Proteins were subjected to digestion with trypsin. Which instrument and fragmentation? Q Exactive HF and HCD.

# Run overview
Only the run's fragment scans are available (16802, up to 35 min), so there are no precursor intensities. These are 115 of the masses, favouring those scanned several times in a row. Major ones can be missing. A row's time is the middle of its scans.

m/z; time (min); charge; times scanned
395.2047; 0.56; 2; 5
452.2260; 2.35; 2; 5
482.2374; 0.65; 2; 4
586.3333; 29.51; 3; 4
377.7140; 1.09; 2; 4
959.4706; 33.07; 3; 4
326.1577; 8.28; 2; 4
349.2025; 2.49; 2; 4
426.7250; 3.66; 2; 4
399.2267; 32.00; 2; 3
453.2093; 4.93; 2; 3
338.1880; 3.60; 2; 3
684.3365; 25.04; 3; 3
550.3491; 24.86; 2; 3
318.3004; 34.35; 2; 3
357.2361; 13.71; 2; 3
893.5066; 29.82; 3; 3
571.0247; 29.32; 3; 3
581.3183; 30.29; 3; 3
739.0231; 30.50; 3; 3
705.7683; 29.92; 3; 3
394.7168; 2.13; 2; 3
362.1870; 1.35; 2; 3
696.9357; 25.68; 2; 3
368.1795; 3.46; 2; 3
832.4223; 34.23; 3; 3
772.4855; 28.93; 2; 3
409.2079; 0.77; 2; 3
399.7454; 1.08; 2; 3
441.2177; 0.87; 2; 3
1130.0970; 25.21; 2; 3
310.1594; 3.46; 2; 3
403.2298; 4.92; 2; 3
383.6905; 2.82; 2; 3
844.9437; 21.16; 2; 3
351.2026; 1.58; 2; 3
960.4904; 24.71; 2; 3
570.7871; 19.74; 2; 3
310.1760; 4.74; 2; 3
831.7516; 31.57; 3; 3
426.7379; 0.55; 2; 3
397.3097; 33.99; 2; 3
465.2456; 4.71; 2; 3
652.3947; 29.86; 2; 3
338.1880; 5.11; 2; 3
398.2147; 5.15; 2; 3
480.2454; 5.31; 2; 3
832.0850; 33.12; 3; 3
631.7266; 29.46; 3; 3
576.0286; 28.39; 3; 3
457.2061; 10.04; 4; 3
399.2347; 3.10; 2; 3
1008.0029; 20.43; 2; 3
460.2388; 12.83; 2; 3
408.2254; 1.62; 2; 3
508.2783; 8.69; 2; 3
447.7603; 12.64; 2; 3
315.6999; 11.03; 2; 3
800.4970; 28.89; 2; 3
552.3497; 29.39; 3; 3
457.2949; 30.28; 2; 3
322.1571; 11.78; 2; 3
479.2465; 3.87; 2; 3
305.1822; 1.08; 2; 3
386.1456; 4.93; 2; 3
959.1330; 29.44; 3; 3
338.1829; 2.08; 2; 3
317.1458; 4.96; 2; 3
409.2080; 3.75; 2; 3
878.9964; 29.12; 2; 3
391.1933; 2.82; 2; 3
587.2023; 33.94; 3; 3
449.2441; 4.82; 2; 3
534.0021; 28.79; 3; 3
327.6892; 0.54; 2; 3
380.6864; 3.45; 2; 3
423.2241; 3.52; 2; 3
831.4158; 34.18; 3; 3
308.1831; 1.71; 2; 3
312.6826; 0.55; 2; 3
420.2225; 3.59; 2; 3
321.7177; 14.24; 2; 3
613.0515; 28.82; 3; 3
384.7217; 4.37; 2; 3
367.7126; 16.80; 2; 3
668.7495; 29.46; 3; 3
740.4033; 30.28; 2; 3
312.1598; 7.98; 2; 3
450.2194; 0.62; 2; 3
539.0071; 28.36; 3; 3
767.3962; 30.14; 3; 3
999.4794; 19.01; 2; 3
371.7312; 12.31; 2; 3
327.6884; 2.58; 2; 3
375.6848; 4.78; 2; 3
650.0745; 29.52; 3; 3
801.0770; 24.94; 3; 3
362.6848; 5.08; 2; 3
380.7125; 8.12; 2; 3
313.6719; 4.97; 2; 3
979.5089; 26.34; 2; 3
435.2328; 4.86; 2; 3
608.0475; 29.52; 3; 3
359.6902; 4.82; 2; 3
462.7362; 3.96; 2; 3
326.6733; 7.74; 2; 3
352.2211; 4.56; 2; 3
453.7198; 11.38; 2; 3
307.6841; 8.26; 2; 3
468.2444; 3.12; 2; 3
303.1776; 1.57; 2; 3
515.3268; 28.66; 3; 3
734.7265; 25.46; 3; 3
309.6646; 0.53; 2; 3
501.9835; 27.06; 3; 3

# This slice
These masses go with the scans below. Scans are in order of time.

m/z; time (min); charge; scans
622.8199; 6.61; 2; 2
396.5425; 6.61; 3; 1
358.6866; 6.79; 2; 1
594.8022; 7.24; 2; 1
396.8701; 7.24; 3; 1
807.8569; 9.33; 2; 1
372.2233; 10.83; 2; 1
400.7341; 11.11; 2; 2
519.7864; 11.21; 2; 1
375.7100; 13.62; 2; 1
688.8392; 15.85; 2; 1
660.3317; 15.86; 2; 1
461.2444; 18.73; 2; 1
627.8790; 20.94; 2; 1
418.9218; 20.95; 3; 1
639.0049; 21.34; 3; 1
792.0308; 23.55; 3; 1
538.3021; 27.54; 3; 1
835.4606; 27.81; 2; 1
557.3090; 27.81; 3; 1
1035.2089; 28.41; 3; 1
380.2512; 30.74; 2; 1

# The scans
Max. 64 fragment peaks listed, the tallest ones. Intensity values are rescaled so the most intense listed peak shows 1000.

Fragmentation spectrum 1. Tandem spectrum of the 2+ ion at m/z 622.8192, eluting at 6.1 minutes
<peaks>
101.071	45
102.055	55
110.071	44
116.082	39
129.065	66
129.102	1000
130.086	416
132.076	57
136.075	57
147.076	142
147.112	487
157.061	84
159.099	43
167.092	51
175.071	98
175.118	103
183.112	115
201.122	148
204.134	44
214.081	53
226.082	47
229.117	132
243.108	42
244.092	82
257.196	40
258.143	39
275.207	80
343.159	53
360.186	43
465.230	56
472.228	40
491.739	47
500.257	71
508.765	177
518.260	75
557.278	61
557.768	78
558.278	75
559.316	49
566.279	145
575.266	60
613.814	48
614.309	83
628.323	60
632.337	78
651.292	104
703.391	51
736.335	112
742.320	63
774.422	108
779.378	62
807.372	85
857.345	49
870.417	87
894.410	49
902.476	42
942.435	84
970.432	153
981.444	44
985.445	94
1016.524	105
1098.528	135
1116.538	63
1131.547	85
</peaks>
Peak labels:
  147.112 y1 +K
  275.207 y2 +K
  703.391 y5 +H(+57.02)AY
  774.422 y6 +A
  902.476 y7 +Q
  1016.524 y8 +N
  508.765 y8++
  1131.547 y9 +D
  566.279 y9++
  229.117 b2 +LD
  343.159 b3 +N
  736.335 b6 +QAH(+57.02)
  807.372 b7 +A
  970.432 b8 +Y
  1098.528 b9 +K
  129.102 y1-H2O
  130.086 y1-NH3
  257.196 y2-H2O
  500.257 y8-NH3++
  557.278 y9-H2O++
  557.768 y9-NH3++
  201.122 a2
  779.378 a7
  942.435 a8
  613.814 precursor-H2O++
  614.309 precursor-NH3++
  243.108 int(NQ)
  101.071 Q immonium
  110.071 H immonium
  136.075 Y immonium
Best candidate: LDNQAH(+57.02)AYKK
Confidence: 90%

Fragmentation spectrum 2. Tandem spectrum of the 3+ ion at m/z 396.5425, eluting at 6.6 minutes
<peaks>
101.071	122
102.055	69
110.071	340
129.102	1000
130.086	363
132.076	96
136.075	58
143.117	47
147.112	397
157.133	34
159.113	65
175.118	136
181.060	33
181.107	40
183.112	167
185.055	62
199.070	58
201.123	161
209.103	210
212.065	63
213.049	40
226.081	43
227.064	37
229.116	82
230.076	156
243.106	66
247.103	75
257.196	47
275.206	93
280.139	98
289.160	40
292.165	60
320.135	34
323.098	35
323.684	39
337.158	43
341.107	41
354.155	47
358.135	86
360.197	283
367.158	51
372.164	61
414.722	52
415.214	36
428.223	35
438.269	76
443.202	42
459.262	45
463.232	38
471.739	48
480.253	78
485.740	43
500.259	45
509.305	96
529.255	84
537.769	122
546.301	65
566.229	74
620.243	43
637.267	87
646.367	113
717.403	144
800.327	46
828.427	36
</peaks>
Relative to scan 1, the neutral mass is about 57.02 Da lighter. Recurring here: that scan's b2, y1 and y2. Shifted by that mass, divided by the ion's charge: that scan's y5 to 646.367, y6 to 717.403, y8++ to 480.253, y9++ to 537.769.
Peak labels:
  147.112 y1 +K
  275.206 y2 +K
  438.269 y3 +Y
  509.305 y4 +A
  646.367 y5 +H
  323.684 y5++
  717.403 y6 +A
  480.253 y8++ +NQ
  537.769 y9++ +D
  229.116 b2 +LD
  129.102 y1-H2O
  130.086 y1-NH3
  257.196 y2-H2O
  828.427 y7-NH3
  414.722 y7-NH3++
  471.739 y8-NH3++
  529.255 y9-NH3++
  201.123 a2
  280.139 int(AHA)
  337.158 int(QAH)
  358.135 int(DNQ)
  372.164 int(HAY)
  443.202 int(AHAY)
  500.259 int(HAYK)
  101.071 Q immonium
  110.071 H immonium
  136.075 Y immonium
Best candidate: LDNQAHAYKK
Confidence: 99%

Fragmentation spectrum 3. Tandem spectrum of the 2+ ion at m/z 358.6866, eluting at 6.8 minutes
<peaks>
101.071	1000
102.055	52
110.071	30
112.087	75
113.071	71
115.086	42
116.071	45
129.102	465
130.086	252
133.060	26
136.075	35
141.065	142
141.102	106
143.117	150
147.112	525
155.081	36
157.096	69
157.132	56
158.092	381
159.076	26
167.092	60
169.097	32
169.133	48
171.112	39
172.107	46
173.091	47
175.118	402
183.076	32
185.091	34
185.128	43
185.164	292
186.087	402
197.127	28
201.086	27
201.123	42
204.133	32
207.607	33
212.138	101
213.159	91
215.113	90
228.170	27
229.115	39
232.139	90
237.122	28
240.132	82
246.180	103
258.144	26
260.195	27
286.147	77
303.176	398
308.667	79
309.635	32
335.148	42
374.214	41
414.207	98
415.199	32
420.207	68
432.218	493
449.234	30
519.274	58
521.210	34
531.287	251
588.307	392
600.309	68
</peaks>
Peak labels:
  175.118 y1 +R
  232.139 y2 +G
  303.176 y3 +A
  432.218 y4 +E
  531.287 y5 +V
  588.307 y6 +G
  186.087 b2 +(+57.02)-AG
  215.113 y2-NH3
  286.147 y3-NH3
  414.207 y4-H2O
  207.607 y4-H2O++
  101.071 a1
  158.092 a2
  129.102 int(GV-CO)
  157.096 int(GV)
  173.091 int(EA-CO)
  183.076 int(EA-H2O)
  201.086 int(EA)
  201.123 int(VE-CO)
  229.115 int(VE)
  102.055 E immonium
  112.087 R-NH3 immonium
Best candidate: (+57.02)-AGVEAGR
Confidence: 90%

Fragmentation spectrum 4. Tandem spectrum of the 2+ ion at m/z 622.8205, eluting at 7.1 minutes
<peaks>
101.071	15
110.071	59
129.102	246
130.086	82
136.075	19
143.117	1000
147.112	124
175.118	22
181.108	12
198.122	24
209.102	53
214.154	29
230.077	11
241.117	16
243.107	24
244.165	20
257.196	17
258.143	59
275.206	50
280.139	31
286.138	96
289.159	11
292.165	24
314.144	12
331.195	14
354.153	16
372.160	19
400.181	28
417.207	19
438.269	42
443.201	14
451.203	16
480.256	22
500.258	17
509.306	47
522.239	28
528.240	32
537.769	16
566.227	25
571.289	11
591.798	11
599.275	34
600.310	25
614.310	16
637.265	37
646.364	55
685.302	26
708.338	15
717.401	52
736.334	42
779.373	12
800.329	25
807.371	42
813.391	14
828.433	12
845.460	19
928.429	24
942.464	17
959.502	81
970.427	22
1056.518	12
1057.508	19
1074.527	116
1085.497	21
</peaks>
The same precursor as scan 1. A modification may sit on another residue here, which would move the fragments between the two sites. Recurring here: that scan's b6, b7, b8, y1 and y2.
Peak labels:
  147.112 y1 +K
  275.206 y2 +K
  438.269 y3 +Y
  509.306 y4 +A
  646.364 y5 +H
  717.401 y6 +A
  845.460 y7 +Q
  959.502 y8 +N
  480.256 y8++
  1074.527 y9 +D
  537.769 y9++
  286.138 b2 +(+57.02)-LD
  400.181 b3 +N
  528.240 b4 +Q
  599.275 b5 +A
  736.334 b6 +H
  807.371 b7 +A
  970.427 b8 +Y
  129.102 y1-H2O
  130.086 y1-NH3
  257.196 y2-H2O
  828.433 y7-NH3
  1056.518 y9-H2O
  1057.508 y9-NH3
  143.117 a1
  258.143 a2
  708.338 a6
  779.373 a7
  614.310 precursor-NH3++
  181.108 int(AH-CO)
  209.102 int(AH)
  230.077 int(DN)
  243.107 int(NQ)
  280.139 int(AHA)
  292.165 int(YK)
  314.144 int(NQA)
  443.201 int(AHAY)
  451.203 int(NQAH)
  500.258 int(HAYK)
  101.071 Q immonium
  110.071 H immonium
  136.075 Y immonium
Best candidate: (+57.02)-LDNQAHAYKK
Confidence: 85%
Other candidates: something else, probability 15%

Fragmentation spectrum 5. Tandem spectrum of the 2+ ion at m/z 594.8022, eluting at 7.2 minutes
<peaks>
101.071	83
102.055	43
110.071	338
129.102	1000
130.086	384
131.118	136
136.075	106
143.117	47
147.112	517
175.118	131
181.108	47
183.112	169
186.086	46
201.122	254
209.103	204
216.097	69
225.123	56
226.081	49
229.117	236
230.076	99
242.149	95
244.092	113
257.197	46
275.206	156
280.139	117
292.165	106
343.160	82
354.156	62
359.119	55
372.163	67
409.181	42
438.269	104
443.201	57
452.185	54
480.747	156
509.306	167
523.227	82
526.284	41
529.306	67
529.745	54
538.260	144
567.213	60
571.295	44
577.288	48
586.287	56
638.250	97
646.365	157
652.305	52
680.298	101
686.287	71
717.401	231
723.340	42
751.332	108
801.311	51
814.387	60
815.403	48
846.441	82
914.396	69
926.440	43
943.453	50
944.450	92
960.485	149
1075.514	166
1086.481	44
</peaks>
Relative to scan 2, this peptide measures about 0.98 Da heavier. Recurring here: that scan's b2, y1, y2, y3, y4, y5 and y6. Shifted by that mass, divided by the ion's charge: that scan's y8++ to 480.747, y9++ to 538.260.
Peak labels:
  147.112 y1 +K
  275.206 y2 +K
  438.269 y3 +Y
  509.306 y4 +A
  646.365 y5 +H
  717.401 y6 +A
  846.441 y7 +Q(+0.98)
  960.485 y8 +N
  480.747 y8++
  1075.514 y9 +D
  538.260 y9++
  229.117 b2 +LD
  343.160 b3 +N
  680.298 b6 +Q(+0.98)AH
  751.332 b7 +A
  914.396 b8 +Y
  129.102 y1-H2O
  130.086 y1-NH3
  257.197 y2-H2O
  943.453 y8-NH3
  529.745 y9-NH3++
  201.122 a2
  652.305 a6
  723.340 a7
  586.287 precursor-NH3++
  181.108 int(AH-CO)
  209.103 int(AH)
  216.097 int(NQ(+0.98)-CO)
  230.076 int(DN)
  244.092 int(NQ(+0.98))
  280.139 int(AHA)
  292.165 int(YK)
  359.119 int(DNQ(+0.98))
  372.163 int(HAY)
  409.181 int(Q(+0.98)AHA)
  443.201 int(AHAY)
  452.185 int(NQ(+0.98)AH)
  110.071 H immonium
  136.075 Y immonium
Best candidate: LDNQ(+0.98)AHAYKK
Confidence: 99%

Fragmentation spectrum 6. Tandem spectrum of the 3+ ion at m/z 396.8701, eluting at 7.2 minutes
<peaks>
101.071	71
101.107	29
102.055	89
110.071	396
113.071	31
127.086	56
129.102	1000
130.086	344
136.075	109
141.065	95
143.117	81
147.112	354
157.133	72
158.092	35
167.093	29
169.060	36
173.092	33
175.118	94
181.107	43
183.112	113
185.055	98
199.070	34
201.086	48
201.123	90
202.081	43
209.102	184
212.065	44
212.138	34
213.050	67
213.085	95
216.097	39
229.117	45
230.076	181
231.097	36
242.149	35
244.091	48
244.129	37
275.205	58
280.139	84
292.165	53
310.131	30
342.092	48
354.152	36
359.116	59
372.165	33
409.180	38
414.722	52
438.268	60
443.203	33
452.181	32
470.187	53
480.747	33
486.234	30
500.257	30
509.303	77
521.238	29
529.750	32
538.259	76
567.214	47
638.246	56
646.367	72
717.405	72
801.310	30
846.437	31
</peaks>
Same neutral mass as scan 5, at another charge and at about the same time. Shared peaks include that scan's y2, y3, y4, y5, y6, y7, y8++ and y9++.
Peak labels:
  147.112 y1 +K
  275.205 y2 +K
  438.268 y3 +Y
  509.303 y4 +A
  646.367 y5 +H
  717.405 y6 +A
  846.437 y7 +Q(+0.98)
  480.747 y8++ +N
  538.259 y9++ +D
  229.117 b2 +LD
  129.102 y1-H2O
  130.086 y1-NH3
  529.750 y9-NH3++
  201.123 a2
  280.139 int(AHA)
  359.116 int(DNQ(+0.98))
  372.165 int(HAY)
  409.180 int(Q(+0.98)AHA)
  443.203 int(AHAY)
  500.257 int(HAYK)
  101.107 K immonium
  110.071 H immonium
  136.075 Y immonium
Best candidate: LDNQ(+0.98)AHAYKK
Confidence: 65%
Other candidates: LDN(+0.98)QAHAYKK, probability 35%

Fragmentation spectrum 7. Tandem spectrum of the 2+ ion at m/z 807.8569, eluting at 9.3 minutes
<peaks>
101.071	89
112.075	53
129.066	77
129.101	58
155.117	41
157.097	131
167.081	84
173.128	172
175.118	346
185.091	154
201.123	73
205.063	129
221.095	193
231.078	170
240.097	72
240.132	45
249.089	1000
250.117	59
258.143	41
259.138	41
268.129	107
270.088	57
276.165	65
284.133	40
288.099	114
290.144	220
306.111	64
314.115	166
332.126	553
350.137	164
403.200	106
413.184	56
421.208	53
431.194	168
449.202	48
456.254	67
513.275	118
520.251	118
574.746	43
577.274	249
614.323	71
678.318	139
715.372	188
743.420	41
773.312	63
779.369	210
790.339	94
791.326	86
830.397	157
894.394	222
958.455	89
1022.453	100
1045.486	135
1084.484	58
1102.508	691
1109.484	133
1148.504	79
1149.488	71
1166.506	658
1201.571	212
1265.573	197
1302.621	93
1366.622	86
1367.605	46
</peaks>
Peak labels:
  175.118 y1 +R
  276.165 y2 +T
  520.251 y4 +PM(+15.99)
  577.274 y5 +G
  678.318 y6 +T
  779.369 y7 +T
  894.394 y8 +D
  1022.453 y9 +Q
  1109.484 y10 +S
  1166.506 y11 +G
  1265.573 y12 +V
  1366.622 y13 +T
  249.089 b2 +M(+15.99)T
  350.137 b3 +T
  449.202 b4 +V
  259.138 y2-NH3
  456.254 y4-CH4SO
  513.275 y5-CH4SO
  614.323 y6-CH4SO
  715.372 y7-CH4SO
  830.397 y8-CH4SO
  958.455 y9-CH4SO
  1045.486 y10-CH4SO
  1102.508 y11-CH4SO
  1148.504 y11-H2O
  1149.488 y11-NH3
  574.746 y11-H2O++
  1201.571 y12-CH4SO
  1302.621 y13-CH4SO
  185.091 b2-CH4SO
  231.078 b2-H2O
  332.126 b3-H2O
  431.194 b4-H2O
  221.095 a2
  421.208 a4
  129.101 int(VG-CO)
  157.097 int(VG)
  173.128 int(TV-CO)
  201.123 int(TV)
  240.132 int(TVG-H2O)
  258.143 int(TVG)
  101.071 Q immonium
Best candidate: M(+15.99)TTVGSQDTTGPM(+15.99)TR
Confidence: 99%

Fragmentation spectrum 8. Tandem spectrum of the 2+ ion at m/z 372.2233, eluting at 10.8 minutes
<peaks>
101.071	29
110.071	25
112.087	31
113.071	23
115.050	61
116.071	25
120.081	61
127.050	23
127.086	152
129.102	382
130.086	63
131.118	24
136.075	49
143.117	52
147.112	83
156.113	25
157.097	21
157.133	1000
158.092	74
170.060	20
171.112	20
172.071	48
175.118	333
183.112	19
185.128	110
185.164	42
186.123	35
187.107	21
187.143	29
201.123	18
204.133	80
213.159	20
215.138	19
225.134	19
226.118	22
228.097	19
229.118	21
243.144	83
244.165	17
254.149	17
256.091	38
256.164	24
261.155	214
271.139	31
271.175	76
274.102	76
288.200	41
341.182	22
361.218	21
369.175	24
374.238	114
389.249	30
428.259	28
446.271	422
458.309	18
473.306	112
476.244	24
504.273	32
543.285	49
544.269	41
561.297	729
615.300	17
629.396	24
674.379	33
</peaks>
Peak labels:
  147.112 y1 +K
  204.133 y2 +G
  261.155 y3 +G
  374.238 y4 +L
  473.306 y5 +V
  629.396 y7 +GV
  115.050 b2 +GG
  172.071 b3 +G
  271.139 b4 +V
  129.102 y1-H2O
  130.086 y1-NH3
  186.123 y2-H2O
  187.107 y2-NH3
  243.144 y3-H2O
Best candidate: GGGVVLGGK
Confidence: 99%

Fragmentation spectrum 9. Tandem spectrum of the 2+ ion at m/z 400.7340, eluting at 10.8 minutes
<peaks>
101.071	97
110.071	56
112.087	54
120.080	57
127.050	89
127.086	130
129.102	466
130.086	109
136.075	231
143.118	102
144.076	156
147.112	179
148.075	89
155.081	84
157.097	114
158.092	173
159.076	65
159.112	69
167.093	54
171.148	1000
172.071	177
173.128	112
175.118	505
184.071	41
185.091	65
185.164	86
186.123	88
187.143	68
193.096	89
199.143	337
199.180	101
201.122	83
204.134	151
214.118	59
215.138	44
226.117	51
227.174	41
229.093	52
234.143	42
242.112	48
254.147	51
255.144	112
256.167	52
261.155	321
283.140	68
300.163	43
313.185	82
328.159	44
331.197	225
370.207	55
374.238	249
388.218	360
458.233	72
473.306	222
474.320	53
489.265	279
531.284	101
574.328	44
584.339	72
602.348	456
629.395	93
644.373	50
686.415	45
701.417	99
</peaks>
Relative to scan 8, this peptide measures about 57.02 Da heavier. Recurring here: scan 8's y1, y2, y3, y4, y5 and y7. Moved by the same mass: that scan's b2 to 172.071, b3 to 229.093, b4 to 328.159.
Peak labels:
  147.112 y1 +K
  204.134 y2 +G
  261.155 y3 +G
  374.238 y4 +L
  473.306 y5 +V
  629.395 y7 +GV
  686.415 y8 +G
  172.071 b2 +(+57.02)-GG
  229.093 b3 +G
  328.159 b4 +V
  129.102 y1-H2O
  130.086 y1-NH3
  186.123 y2-H2O
  144.076 a2
  300.163 a4
  214.118 int(GGV)
  256.167 int(GVV)
  313.185 int(GGVV)
Best candidate: (+57.02)-GGGVVLGGK
Confidence: 85%
Other candidates: something else, probability 15%

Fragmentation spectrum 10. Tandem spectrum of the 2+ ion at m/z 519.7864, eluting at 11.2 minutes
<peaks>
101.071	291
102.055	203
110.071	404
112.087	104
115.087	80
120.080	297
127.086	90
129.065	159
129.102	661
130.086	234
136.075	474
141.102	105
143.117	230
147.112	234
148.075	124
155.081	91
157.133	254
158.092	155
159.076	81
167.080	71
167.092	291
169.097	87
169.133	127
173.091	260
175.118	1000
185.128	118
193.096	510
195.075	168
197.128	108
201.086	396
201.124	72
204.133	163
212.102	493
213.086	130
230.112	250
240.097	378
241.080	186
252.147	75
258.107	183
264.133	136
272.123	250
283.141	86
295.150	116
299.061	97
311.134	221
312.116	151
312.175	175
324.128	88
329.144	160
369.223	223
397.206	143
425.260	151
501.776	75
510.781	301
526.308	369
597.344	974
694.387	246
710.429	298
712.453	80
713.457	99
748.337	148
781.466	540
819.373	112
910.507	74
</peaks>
Peak labels:
  175.118 y1 +R
  312.175 y2 +H
  425.260 y3 +L
  526.308 y4 +T
  597.344 y5 +A
  710.429 y6 +I
  781.466 y7 +A
  910.507 y8 +E
  258.107 b2 +QE
  329.144 b3 +A
  158.092 y1-NH3
  295.150 y2-NH3
  240.097 b2-H2O
  241.080 b2-NH3
  311.134 b3-H2O
  312.116 b3-NH3
  101.071 a1
  230.112 a2
  510.781 precursor-H2O++
  155.081 int(AT-H2O)
  157.133 int(AI-CO)
  173.091 int(AT)
  185.128 int(AI)
  201.086 int(EA)
  102.055 E immonium
  110.071 H immonium
  112.087 R-NH3 immonium
Best candidate: QEAIATLHR
Confidence: 99%

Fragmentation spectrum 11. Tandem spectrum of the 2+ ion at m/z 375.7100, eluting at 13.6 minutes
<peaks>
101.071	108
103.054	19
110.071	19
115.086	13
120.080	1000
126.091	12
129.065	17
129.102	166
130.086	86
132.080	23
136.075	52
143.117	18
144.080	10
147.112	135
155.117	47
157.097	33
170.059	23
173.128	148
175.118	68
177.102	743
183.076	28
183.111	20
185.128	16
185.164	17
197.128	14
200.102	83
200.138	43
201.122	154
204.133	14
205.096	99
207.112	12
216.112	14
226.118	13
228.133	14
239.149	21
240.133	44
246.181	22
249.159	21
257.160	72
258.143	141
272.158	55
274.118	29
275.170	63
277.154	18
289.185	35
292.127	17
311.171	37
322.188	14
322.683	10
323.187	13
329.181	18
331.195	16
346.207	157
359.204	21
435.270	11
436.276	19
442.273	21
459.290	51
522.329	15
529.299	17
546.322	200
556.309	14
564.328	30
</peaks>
Peak labels:
  147.112 y1 +K
  275.170 y2 +Q
  346.207 y3 +A
  459.290 y4 +L
  546.322 y5 +S
  205.096 b2 +GF
  292.127 b3 +S
  129.102 y1-H2O
  130.086 y1-NH3
  257.160 y2-H2O
  258.143 y2-NH3
  329.181 y3-NH3
  529.299 y5-NH3
  274.118 b3-H2O
  177.102 a2
  173.128 int(SL-CO)
  183.111 int(SL-H2O)
  185.128 int(LA)
  200.102 int(AQ)
  201.122 int(SL)
  272.158 int(SLA)
  101.071 Q immonium
  120.080 F immonium
Best candidate: GFSLAQK
Confidence: 80%
Other candidates: something else, probability 20%

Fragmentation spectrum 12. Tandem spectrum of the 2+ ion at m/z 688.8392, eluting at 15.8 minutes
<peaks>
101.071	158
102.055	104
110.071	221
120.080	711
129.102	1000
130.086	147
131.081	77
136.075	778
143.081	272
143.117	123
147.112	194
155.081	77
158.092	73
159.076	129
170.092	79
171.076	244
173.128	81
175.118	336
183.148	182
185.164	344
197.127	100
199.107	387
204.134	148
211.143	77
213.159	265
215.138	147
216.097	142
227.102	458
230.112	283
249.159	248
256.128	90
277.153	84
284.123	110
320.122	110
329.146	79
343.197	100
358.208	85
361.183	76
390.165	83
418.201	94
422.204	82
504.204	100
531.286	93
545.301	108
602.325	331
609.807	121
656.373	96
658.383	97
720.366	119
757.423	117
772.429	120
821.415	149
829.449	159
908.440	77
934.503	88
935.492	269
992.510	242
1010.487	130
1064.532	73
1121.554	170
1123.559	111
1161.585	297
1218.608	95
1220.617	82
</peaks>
Peak labels:
  175.118 y1 +R
  361.183 y2 +E(+57.02)
  418.201 y3 +G
  531.286 y4 +L
  602.325 y5 +A
  358.208 y6++ +I
  829.449 y7 +N
  992.510 y8 +Y
  1121.554 y9 +E
  1218.608 y10 +P
  609.807 y10++
  159.076 b2 +GT
  256.128 b3 +P
  158.092 y1-NH3
  131.081 a2
  390.165 int(PEY)
  504.204 int(PEYN)
  102.055 E immonium
  136.075 Y immonium
Best candidate: GTPEYNIALGE(+57.02)R
Confidence: 85%
Other candidates: something else, probability 15%

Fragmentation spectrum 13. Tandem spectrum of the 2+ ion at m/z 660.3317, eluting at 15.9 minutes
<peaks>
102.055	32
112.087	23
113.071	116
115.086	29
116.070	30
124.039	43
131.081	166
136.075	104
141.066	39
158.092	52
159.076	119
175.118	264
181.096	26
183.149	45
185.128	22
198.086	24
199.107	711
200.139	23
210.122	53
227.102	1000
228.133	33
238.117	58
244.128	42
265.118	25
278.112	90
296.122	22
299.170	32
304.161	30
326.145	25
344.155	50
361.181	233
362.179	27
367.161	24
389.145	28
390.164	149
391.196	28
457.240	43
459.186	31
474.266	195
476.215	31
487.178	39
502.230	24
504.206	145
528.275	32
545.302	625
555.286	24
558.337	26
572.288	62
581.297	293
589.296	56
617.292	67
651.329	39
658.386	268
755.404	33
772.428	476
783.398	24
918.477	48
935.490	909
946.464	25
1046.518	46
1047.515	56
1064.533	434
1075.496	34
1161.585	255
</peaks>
Compared with scan 12, this peptide measures about 57.02 Da lighter. Recurring here: that scan's b2 and y1. Moved by the same mass: that scan's y2 to 304.161, y3 to 361.181, y4 to 474.266, y5 to 545.302, y7 to 772.428.
Peak labels:
  175.118 y1 +R
  304.161 y2 +E
  361.181 y3 +G
  474.266 y4 +L
  545.302 y5 +A
  658.386 y6 +I
  772.428 y7 +N
  935.490 y8 +Y
  1064.533 y9 +E
  1161.585 y10 +P
  581.297 y10++
  159.076 b2 +GT
  158.092 y1-NH3
  344.155 y3-NH3
  457.240 y4-NH3
  528.275 y5-NH3
  755.404 y7-NH3
  1046.518 y9-H2O
  1047.515 y9-NH3
  572.288 y10-H2O++
  141.066 b2-H2O
  238.117 b3-H2O
  367.161 b4-H2O
  131.081 a2
  228.133 a3
  651.329 precursor-H2O++
  181.096 int(TP-H2O)
  185.128 int(IA)
  199.107 int(TP)
  227.102 int(PE)
  278.112 int(YN)
  299.170 int(NIA)
  390.164 int(PEY)
  391.196 int(YNI)
  504.206 int(PEYN)
  617.292 int(PEYNI)
  102.055 E immonium
  112.087 R-NH3 immonium
  136.075 Y immonium
Best candidate: GTPEYNIALGER
Confidence: 99%

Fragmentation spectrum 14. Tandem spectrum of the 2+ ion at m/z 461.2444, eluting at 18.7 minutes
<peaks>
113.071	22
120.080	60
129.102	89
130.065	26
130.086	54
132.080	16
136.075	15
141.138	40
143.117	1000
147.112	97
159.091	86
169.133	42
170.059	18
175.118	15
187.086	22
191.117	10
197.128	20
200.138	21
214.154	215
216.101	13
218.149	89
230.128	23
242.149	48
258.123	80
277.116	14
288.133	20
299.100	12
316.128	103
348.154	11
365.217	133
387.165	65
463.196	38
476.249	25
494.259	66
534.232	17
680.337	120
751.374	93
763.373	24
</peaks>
Peak labels:
  147.112 y1 +K
  218.149 y2 +A
  365.217 y3 +F
  494.259 y4 +E
  680.337 y5 +W
  751.374 y6 +A
  242.149 b2 +(+57.02)-LA
  129.102 y1-H2O
  130.086 y1-NH3
  200.138 y2-H2O
  476.249 y4-H2O
  143.117 a1
  214.154 a2
  230.128 int(AW-CO)
  258.123 int(AW)
  277.116 int(EF)
  288.133 int(WE-CO)
  316.128 int(WE)
  348.154 int(EFA)
  387.165 int(AWE)
  463.196 int(WEF)
  534.232 int(AWEF)
  120.080 F immonium
  159.091 W immonium
Best candidate: (+57.02)-LAWEFAK
Confidence: 90%

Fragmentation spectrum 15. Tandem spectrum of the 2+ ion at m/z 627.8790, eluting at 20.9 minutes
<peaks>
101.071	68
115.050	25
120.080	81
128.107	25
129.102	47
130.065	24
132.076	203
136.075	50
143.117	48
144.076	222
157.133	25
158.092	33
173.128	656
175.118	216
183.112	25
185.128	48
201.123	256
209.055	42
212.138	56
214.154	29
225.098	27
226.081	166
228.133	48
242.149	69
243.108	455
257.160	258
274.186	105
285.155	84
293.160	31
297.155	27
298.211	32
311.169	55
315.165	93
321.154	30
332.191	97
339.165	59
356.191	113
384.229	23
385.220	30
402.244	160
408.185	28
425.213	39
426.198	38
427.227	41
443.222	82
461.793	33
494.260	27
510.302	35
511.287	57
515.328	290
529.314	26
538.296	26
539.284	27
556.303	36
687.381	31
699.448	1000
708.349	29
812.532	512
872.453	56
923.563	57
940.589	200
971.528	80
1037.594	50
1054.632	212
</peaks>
Peak labels:
  175.118 y1 +R
  274.186 y2 +V
  402.244 y3 +Q
  515.328 y4 +L
  699.448 y6 +AL
  812.532 y7 +L
  940.589 y8 +Q
  1054.632 y9 +N
  201.123 b2 +SL
  315.165 b3 +N
  443.222 b4 +Q
  556.303 b5 +L
  158.092 y1-NH3
  257.160 y2-NH3
  385.220 y3-NH3
  923.563 y8-NH3
  183.112 b2-H2O
  297.155 b3-H2O
  425.213 b4-H2O
  426.198 b4-NH3
  538.296 b5-H2O
  539.284 b5-NH3
  173.128 a2
  157.133 int(LA-CO)
  185.128 int(LA)
  214.154 int(QL-CO)
  228.133 int(LN)
  242.149 int(QL)
  243.108 int(NQ)
  298.211 int(LAL)
  356.191 int(LNQ)
  427.227 int(NQLA)
  101.071 Q immonium
Best candidate: SLNQLALLQVR
Confidence: 99%

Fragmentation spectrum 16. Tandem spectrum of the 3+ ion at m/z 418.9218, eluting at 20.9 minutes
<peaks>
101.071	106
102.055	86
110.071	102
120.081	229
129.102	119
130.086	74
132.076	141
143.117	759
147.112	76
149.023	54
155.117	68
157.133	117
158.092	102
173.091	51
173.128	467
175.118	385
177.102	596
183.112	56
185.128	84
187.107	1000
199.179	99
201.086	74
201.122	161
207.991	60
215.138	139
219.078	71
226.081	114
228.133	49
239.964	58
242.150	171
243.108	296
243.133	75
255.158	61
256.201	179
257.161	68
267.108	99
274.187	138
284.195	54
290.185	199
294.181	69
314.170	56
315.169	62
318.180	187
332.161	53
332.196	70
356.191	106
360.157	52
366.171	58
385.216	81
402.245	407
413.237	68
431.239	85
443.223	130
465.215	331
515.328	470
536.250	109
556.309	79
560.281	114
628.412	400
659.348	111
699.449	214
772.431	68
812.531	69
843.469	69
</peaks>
The same neutral mass as scan 15, in a different charge state and at about the same time. Recurring here: scan 15's b4, b5, y1, y2, y3, y4, y6 and y7.
Peak labels:
  175.118 y1 +R
  274.187 y2 +V
  402.245 y3 +Q
  515.328 y4 +L
  628.412 y5 +L
  699.449 y6 +A
  812.531 y7 +L
  201.122 b2 +SL
  315.169 b3 +N
  443.223 b4 +Q
  556.309 b5 +L
  158.092 y1-NH3
  257.161 y2-NH3
  385.216 y3-NH3
  183.112 b2-H2O
  173.128 a2
  356.191 int(LNQ)
  101.071 Q immonium
Best candidate: SLNQLALLQVR
Confidence: 99%

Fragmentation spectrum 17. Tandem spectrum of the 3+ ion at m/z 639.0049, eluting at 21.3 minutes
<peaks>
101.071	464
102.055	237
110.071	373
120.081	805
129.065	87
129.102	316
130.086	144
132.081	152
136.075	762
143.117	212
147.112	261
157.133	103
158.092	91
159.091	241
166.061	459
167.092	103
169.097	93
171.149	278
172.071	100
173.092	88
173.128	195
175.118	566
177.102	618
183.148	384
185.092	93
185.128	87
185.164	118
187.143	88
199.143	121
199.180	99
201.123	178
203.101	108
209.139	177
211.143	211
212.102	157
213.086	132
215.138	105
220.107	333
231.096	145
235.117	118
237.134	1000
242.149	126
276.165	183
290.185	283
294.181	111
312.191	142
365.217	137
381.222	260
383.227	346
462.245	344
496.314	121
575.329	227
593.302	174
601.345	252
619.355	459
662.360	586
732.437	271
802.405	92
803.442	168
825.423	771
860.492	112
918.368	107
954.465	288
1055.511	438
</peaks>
Peak labels:
  175.118 y1 +R
  276.165 y2 +T
  462.245 y3 +W
  575.329 y4 +L
  662.360 y5 +S
  825.423 y6 +Y
  954.465 y7 +E
  1055.511 y8 +T
  237.134 b2 +VH
  619.355 b6
  732.437 b7 +L
  860.492 b8 +Q
  158.092 y1-NH3
  601.345 b6-H2O
  209.139 a2
  157.133 int(AL-CO)
  173.092 int(TA)
  173.128 int(SL-CO)
  183.148 int(PI-CO)
  185.128 int(AL)
  187.143 int(IT-CO)
  201.123 int(SL)
  203.101 int(TE-CO)
  211.143 int(PI)
  213.086 int(TE-H2O)
  215.138 int(IT)
  231.096 int(TE)
  235.117 int(HP)
  242.149 int(LQ)
  294.181 int(PIT-H2O)
  312.191 int(PIT)
  383.227 int(PITA)
  496.314 int(PITAL)
  101.071 Q immonium
  102.055 E immonium
  110.071 H immonium
  136.075 Y immonium
  159.091 W immonium
Best candidate: VHPITALQTEYSLWTR
Confidence: 95%

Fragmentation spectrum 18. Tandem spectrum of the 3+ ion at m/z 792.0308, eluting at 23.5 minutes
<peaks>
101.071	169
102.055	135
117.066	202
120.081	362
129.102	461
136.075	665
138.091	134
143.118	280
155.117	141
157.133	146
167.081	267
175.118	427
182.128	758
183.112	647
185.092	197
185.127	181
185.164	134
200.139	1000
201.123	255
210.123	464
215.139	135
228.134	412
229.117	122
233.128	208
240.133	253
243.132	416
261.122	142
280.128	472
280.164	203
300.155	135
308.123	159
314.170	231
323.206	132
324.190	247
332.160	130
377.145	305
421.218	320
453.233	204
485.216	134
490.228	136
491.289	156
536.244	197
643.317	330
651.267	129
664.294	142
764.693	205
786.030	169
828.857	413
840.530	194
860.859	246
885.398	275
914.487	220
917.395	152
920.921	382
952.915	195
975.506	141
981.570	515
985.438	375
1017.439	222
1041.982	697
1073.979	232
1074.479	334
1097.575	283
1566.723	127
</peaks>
Peak labels:
  175.118 y1 +R
  485.216 y3 +YM(+15.99)
  860.859 y13++
  917.395 y14++ +I
  952.915 y15++ +A
  1017.439 y16++ +E
  1073.979 y17++ +L
  228.134 b2 +QV
  421.218 y3-CH4SO
  536.244 y4-CH4SO
  651.267 y5-CH4SO
  828.857 y13-CH4SO++
  885.398 y14-CH4SO++
  920.921 y15-CH4SO++
  985.438 y16-CH4SO++
  1041.982 y17-CH4SO++
  210.123 b2-H2O
  323.206 b3-H2O
  324.190 b3-NH3
  453.233 b4-NH3
  643.317 b11-NH3++
  101.071 a1
  200.139 a2
  786.030 precursor-H2O+++
  314.170 int(LEA)
  102.055 E immonium
  136.075 Y immonium
  1074.479 y17++ iso1
Best candidate: QVLEAIAEEYRELDDDYM(+15.99)R
Confidence: 90%

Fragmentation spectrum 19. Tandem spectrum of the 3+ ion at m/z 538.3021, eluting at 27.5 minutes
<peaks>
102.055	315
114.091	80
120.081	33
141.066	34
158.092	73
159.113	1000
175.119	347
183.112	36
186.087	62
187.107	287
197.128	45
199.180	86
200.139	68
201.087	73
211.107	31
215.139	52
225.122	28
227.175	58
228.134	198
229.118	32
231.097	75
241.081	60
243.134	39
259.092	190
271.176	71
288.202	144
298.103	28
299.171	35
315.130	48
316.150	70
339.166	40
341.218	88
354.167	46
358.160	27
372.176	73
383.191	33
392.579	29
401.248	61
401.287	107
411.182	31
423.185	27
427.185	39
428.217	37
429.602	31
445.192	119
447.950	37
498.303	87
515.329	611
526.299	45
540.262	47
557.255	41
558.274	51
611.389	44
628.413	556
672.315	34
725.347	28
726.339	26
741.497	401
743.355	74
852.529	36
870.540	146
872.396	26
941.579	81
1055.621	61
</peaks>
Peak labels:
  175.119 y1 +R
  288.202 y2 +L
  401.287 y3 +L
  515.329 y4 +N
  628.413 y5 +L
  741.497 y6 +L
  870.540 y7 +E
  941.579 y8 +A
  1055.621 y9 +N
  187.107 b2 +SV
  316.150 b3 +E
  445.192 b4 +E
  558.274 b5 +L
  672.315 b6 +N
  743.355 b7 +A
  872.396 b8 +E
  158.092 y1-NH3
  271.176 y2-NH3
  498.303 y4-NH3
  611.389 y5-NH3
  852.529 y7-H2O
  427.185 b4-H2O
  540.262 b5-H2O
  725.347 b7-H2O
  159.113 a2
  186.087 int(NA)
  199.180 int(LL-CO)
  200.139 int(LN-CO)
  201.087 int(AE)
  211.107 int(VE-H2O)
  215.139 int(EL-CO)
  225.122 int(EL-H2O)
  227.175 int(LL)
  228.134 int(LN)
  229.118 int(VE)
  231.097 int(EE-CO)
  241.081 int(EE-H2O)
  243.134 int(EL)
  259.092 int(EE)
  299.171 int(LNA)
  315.130 int(NAE)
  341.218 int(LLN)
  354.167 int(EEL-H2O)
  358.160 int(VEE)
  372.176 int(EEL)
  428.217 int(ELNA)
  102.055 E immonium
Best candidate: SVEELNAELLNLLR
Confidence: 99%

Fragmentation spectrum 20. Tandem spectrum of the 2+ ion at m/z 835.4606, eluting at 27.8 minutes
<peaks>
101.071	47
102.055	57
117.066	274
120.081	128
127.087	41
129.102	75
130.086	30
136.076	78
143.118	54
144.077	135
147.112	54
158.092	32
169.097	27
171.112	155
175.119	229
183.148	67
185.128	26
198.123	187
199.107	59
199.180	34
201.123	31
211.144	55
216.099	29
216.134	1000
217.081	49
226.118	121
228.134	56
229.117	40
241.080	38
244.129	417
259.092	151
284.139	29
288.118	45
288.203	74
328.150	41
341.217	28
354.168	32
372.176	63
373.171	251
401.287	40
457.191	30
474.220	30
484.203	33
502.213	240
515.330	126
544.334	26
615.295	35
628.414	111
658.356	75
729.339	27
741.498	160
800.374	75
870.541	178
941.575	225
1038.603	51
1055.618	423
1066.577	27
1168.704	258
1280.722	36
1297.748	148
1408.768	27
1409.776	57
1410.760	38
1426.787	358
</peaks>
Compared with scan 19, this peptide measures about 57.02 Da heavier. Shared peaks include scan 19's y2, y3, y4, y5, y6, y7, y8 and y9. Moved by the same mass: that scan's b2 to 244.129, b3 to 373.171, b4 to 502.213, b5 to 615.295, b6 to 729.339.
Peak labels:
  175.119 y1 +R
  288.203 y2 +L
  401.287 y3 +L
  515.330 y4 +N
  628.414 y5 +L
  741.498 y6 +L
  870.541 y7 +E
  941.575 y8 +A
  1055.618 y9 +N
  1168.704 y10 +L
  1297.748 y11 +E
  1426.787 y12 +E
  244.129 b2 +(+57.02)-SV
  373.171 b3 +E
  502.213 b4 +E
  615.295 b5 +L
  729.339 b6 +N
  800.374 b7 +A
  158.092 y1-NH3
  1280.722 y11-NH3
  1408.768 y12-H2O
  226.118 b2-H2O
  484.203 b4-H2O
  117.066 a1
  216.134 a2
  474.220 a4
  201.123 int(VE-CO)
  228.134 int(LN)
  229.117 int(VE)
  241.080 int(EE-H2O)
  259.092 int(EE)
  341.217 int(LLN)
  354.168 int(EEL-H2O)
  372.176 int(EEL)
  102.055 E immonium
Best candidate: (+57.02)-SVEELNAELLNLLR
Confidence: 65%
Other candidates: something else, probability 35%

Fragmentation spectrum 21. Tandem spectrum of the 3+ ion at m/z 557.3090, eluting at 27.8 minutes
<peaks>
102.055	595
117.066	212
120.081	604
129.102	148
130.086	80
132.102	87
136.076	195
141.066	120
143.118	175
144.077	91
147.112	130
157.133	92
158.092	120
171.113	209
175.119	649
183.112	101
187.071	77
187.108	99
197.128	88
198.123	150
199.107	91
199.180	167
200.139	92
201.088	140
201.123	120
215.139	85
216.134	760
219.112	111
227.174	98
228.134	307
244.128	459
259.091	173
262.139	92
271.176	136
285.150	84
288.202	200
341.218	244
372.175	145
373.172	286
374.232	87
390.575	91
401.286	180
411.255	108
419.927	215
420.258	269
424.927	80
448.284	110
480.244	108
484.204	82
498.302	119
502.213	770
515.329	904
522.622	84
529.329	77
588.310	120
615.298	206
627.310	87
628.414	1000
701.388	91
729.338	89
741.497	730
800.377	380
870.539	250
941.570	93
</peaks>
Compared with scan 19, this peptide measures about 57.02 Da heavier. Recurring here: that scan's y1, y2, y3, y4, y5, y6, y7 and y8. Shifted by that mass: that scan's b2 to 244.128, b3 to 373.172, b4 to 502.213, b5 to 615.298, b6 to 729.338.
Peak labels:
  175.119 y1 +R
  288.202 y2 +L
  401.286 y3 +L
  515.329 y4 +N
  628.414 y5 +L
  741.497 y6 +L
  870.539 y7 +E
  941.570 y8 +A
  244.128 b2 +(+57.02)-SV
  373.172 b3 +E
  502.213 b4 +E
  615.298 b5 +L
  729.338 b6 +N
  800.377 b7 +A
  158.092 y1-NH3
  271.176 y2-NH3
  498.302 y4-NH3
  484.204 b4-H2O
  117.066 a1
  216.134 a2
  199.180 int(LL-CO)
  200.139 int(LN-CO)
  201.088 int(AE)
  227.174 int(LL)
  228.134 int(LN)
  259.091 int(EE)
  341.218 int(LLN)
  372.175 int(EEL)
  102.055 E immonium
Best candidate: (+57.02)-SVEELNAELLNLLR
Confidence: 70%
Other candidates: something else, probability 30%

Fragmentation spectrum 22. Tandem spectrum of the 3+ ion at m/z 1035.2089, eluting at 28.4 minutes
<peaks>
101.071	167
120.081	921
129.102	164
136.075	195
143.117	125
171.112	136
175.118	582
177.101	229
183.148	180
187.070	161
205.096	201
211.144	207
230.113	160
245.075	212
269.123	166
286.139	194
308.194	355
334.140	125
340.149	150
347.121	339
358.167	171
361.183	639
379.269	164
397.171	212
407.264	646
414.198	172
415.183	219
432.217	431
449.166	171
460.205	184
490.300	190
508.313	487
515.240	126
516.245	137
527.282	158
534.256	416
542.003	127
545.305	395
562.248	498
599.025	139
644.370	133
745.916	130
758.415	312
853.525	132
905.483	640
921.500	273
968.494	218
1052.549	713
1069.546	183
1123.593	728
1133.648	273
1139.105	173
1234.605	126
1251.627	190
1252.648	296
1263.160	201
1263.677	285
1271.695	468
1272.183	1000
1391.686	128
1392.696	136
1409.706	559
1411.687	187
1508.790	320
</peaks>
Peak labels:
  175.118 y1 +R
  361.183 y3 +GE
  432.217 y4 +A
  545.305 y5 +L
  644.370 y6 +V
  758.415 y7 +N
  905.483 y8 +F
  1052.549 y9 +F
  1123.593 y10 +A
  1251.627 y11 +Q
  1409.706 y13 +GT
  1508.790 y14 +V
  1271.695 y24++
  245.075 b2 +ED
  358.167 b3 +L
  415.183 b4 +G
  562.248 b5 +F
  968.494 b9
  1069.546 b10 +T
  1234.605 y11-NH3
  1391.686 y13-H2O
  1392.696 y13-NH3
  1263.160 y24-NH3++
  340.149 b3-H2O
  397.171 b4-H2O
  534.256 a5
  143.117 int(LG-CO)
  171.112 int(LG)
  177.101 int(GF-CO)
  183.148 int(PL-CO)
  187.070 int(GE)
  205.096 int(GF)
  211.144 int(PL)
  230.113 int(TQ)
  286.139 int(DLG)
  308.194 int(PPL)
  407.264 int(PPLV)
  414.198 int(PTSQ)
  508.313 int(PPLVT)
  527.282 int(PTSQI)
  101.071 Q immonium
  120.081 F immonium
Best candidate: EDLGFPPLVTPTSQIVGTQAFFNVLAGER
Confidence: 99%

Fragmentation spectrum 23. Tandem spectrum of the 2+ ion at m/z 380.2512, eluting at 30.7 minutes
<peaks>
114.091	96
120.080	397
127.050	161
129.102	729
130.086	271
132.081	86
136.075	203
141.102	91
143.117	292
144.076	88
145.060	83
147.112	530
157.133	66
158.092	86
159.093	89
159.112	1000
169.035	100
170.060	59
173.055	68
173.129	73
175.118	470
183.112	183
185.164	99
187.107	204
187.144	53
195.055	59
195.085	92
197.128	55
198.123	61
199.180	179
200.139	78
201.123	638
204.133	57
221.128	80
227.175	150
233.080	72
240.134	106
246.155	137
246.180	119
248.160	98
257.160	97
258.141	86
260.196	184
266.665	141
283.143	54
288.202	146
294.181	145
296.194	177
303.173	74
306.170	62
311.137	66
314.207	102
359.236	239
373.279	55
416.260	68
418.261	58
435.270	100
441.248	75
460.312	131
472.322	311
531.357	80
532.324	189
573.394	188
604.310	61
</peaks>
Peak labels: no assignments
Best candidate: none found

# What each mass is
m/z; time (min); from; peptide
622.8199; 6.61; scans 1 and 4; LDNQAH(+57.02)AYKK
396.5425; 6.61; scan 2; LDNQAHAYKK
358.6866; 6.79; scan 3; (+57.02)-AGVEAGR
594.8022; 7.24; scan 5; LDNQ(+0.98)AHAYKK
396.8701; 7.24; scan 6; LDNQ(+0.98)AHAYKK (site uncertain)
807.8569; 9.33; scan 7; M(+15.99)TTVGSQDTTGPM(+15.99)TR
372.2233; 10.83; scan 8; GGGVVLGGK
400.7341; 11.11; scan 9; (+57.02)-GGGVVLGGK
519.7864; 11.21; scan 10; QEAIATLHR
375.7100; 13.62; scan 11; GFSLAQK (uncertain)
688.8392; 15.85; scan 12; GTPEYNIALGE(+57.02)R
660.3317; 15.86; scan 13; GTPEYNIALGER
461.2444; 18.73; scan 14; (+57.02)-LAWEFAK
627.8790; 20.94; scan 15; SLNQLALLQVR
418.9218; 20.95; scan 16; SLNQLALLQVR
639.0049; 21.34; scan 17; VHPITALQTEYSLWTR
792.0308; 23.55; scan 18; QVLEAIAEEYRELDDDYM(+15.99)R
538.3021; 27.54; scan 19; SVEELNAELLNLLR
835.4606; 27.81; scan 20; (+57.02)-SVEELNAELLNLLR (uncertain)
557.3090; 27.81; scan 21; (+57.02)-SVEELNAELLNLLR (uncertain)
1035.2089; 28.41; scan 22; EDLGFPPLVTPTSQIVGTQAFFNVLAGER
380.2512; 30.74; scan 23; unlabelled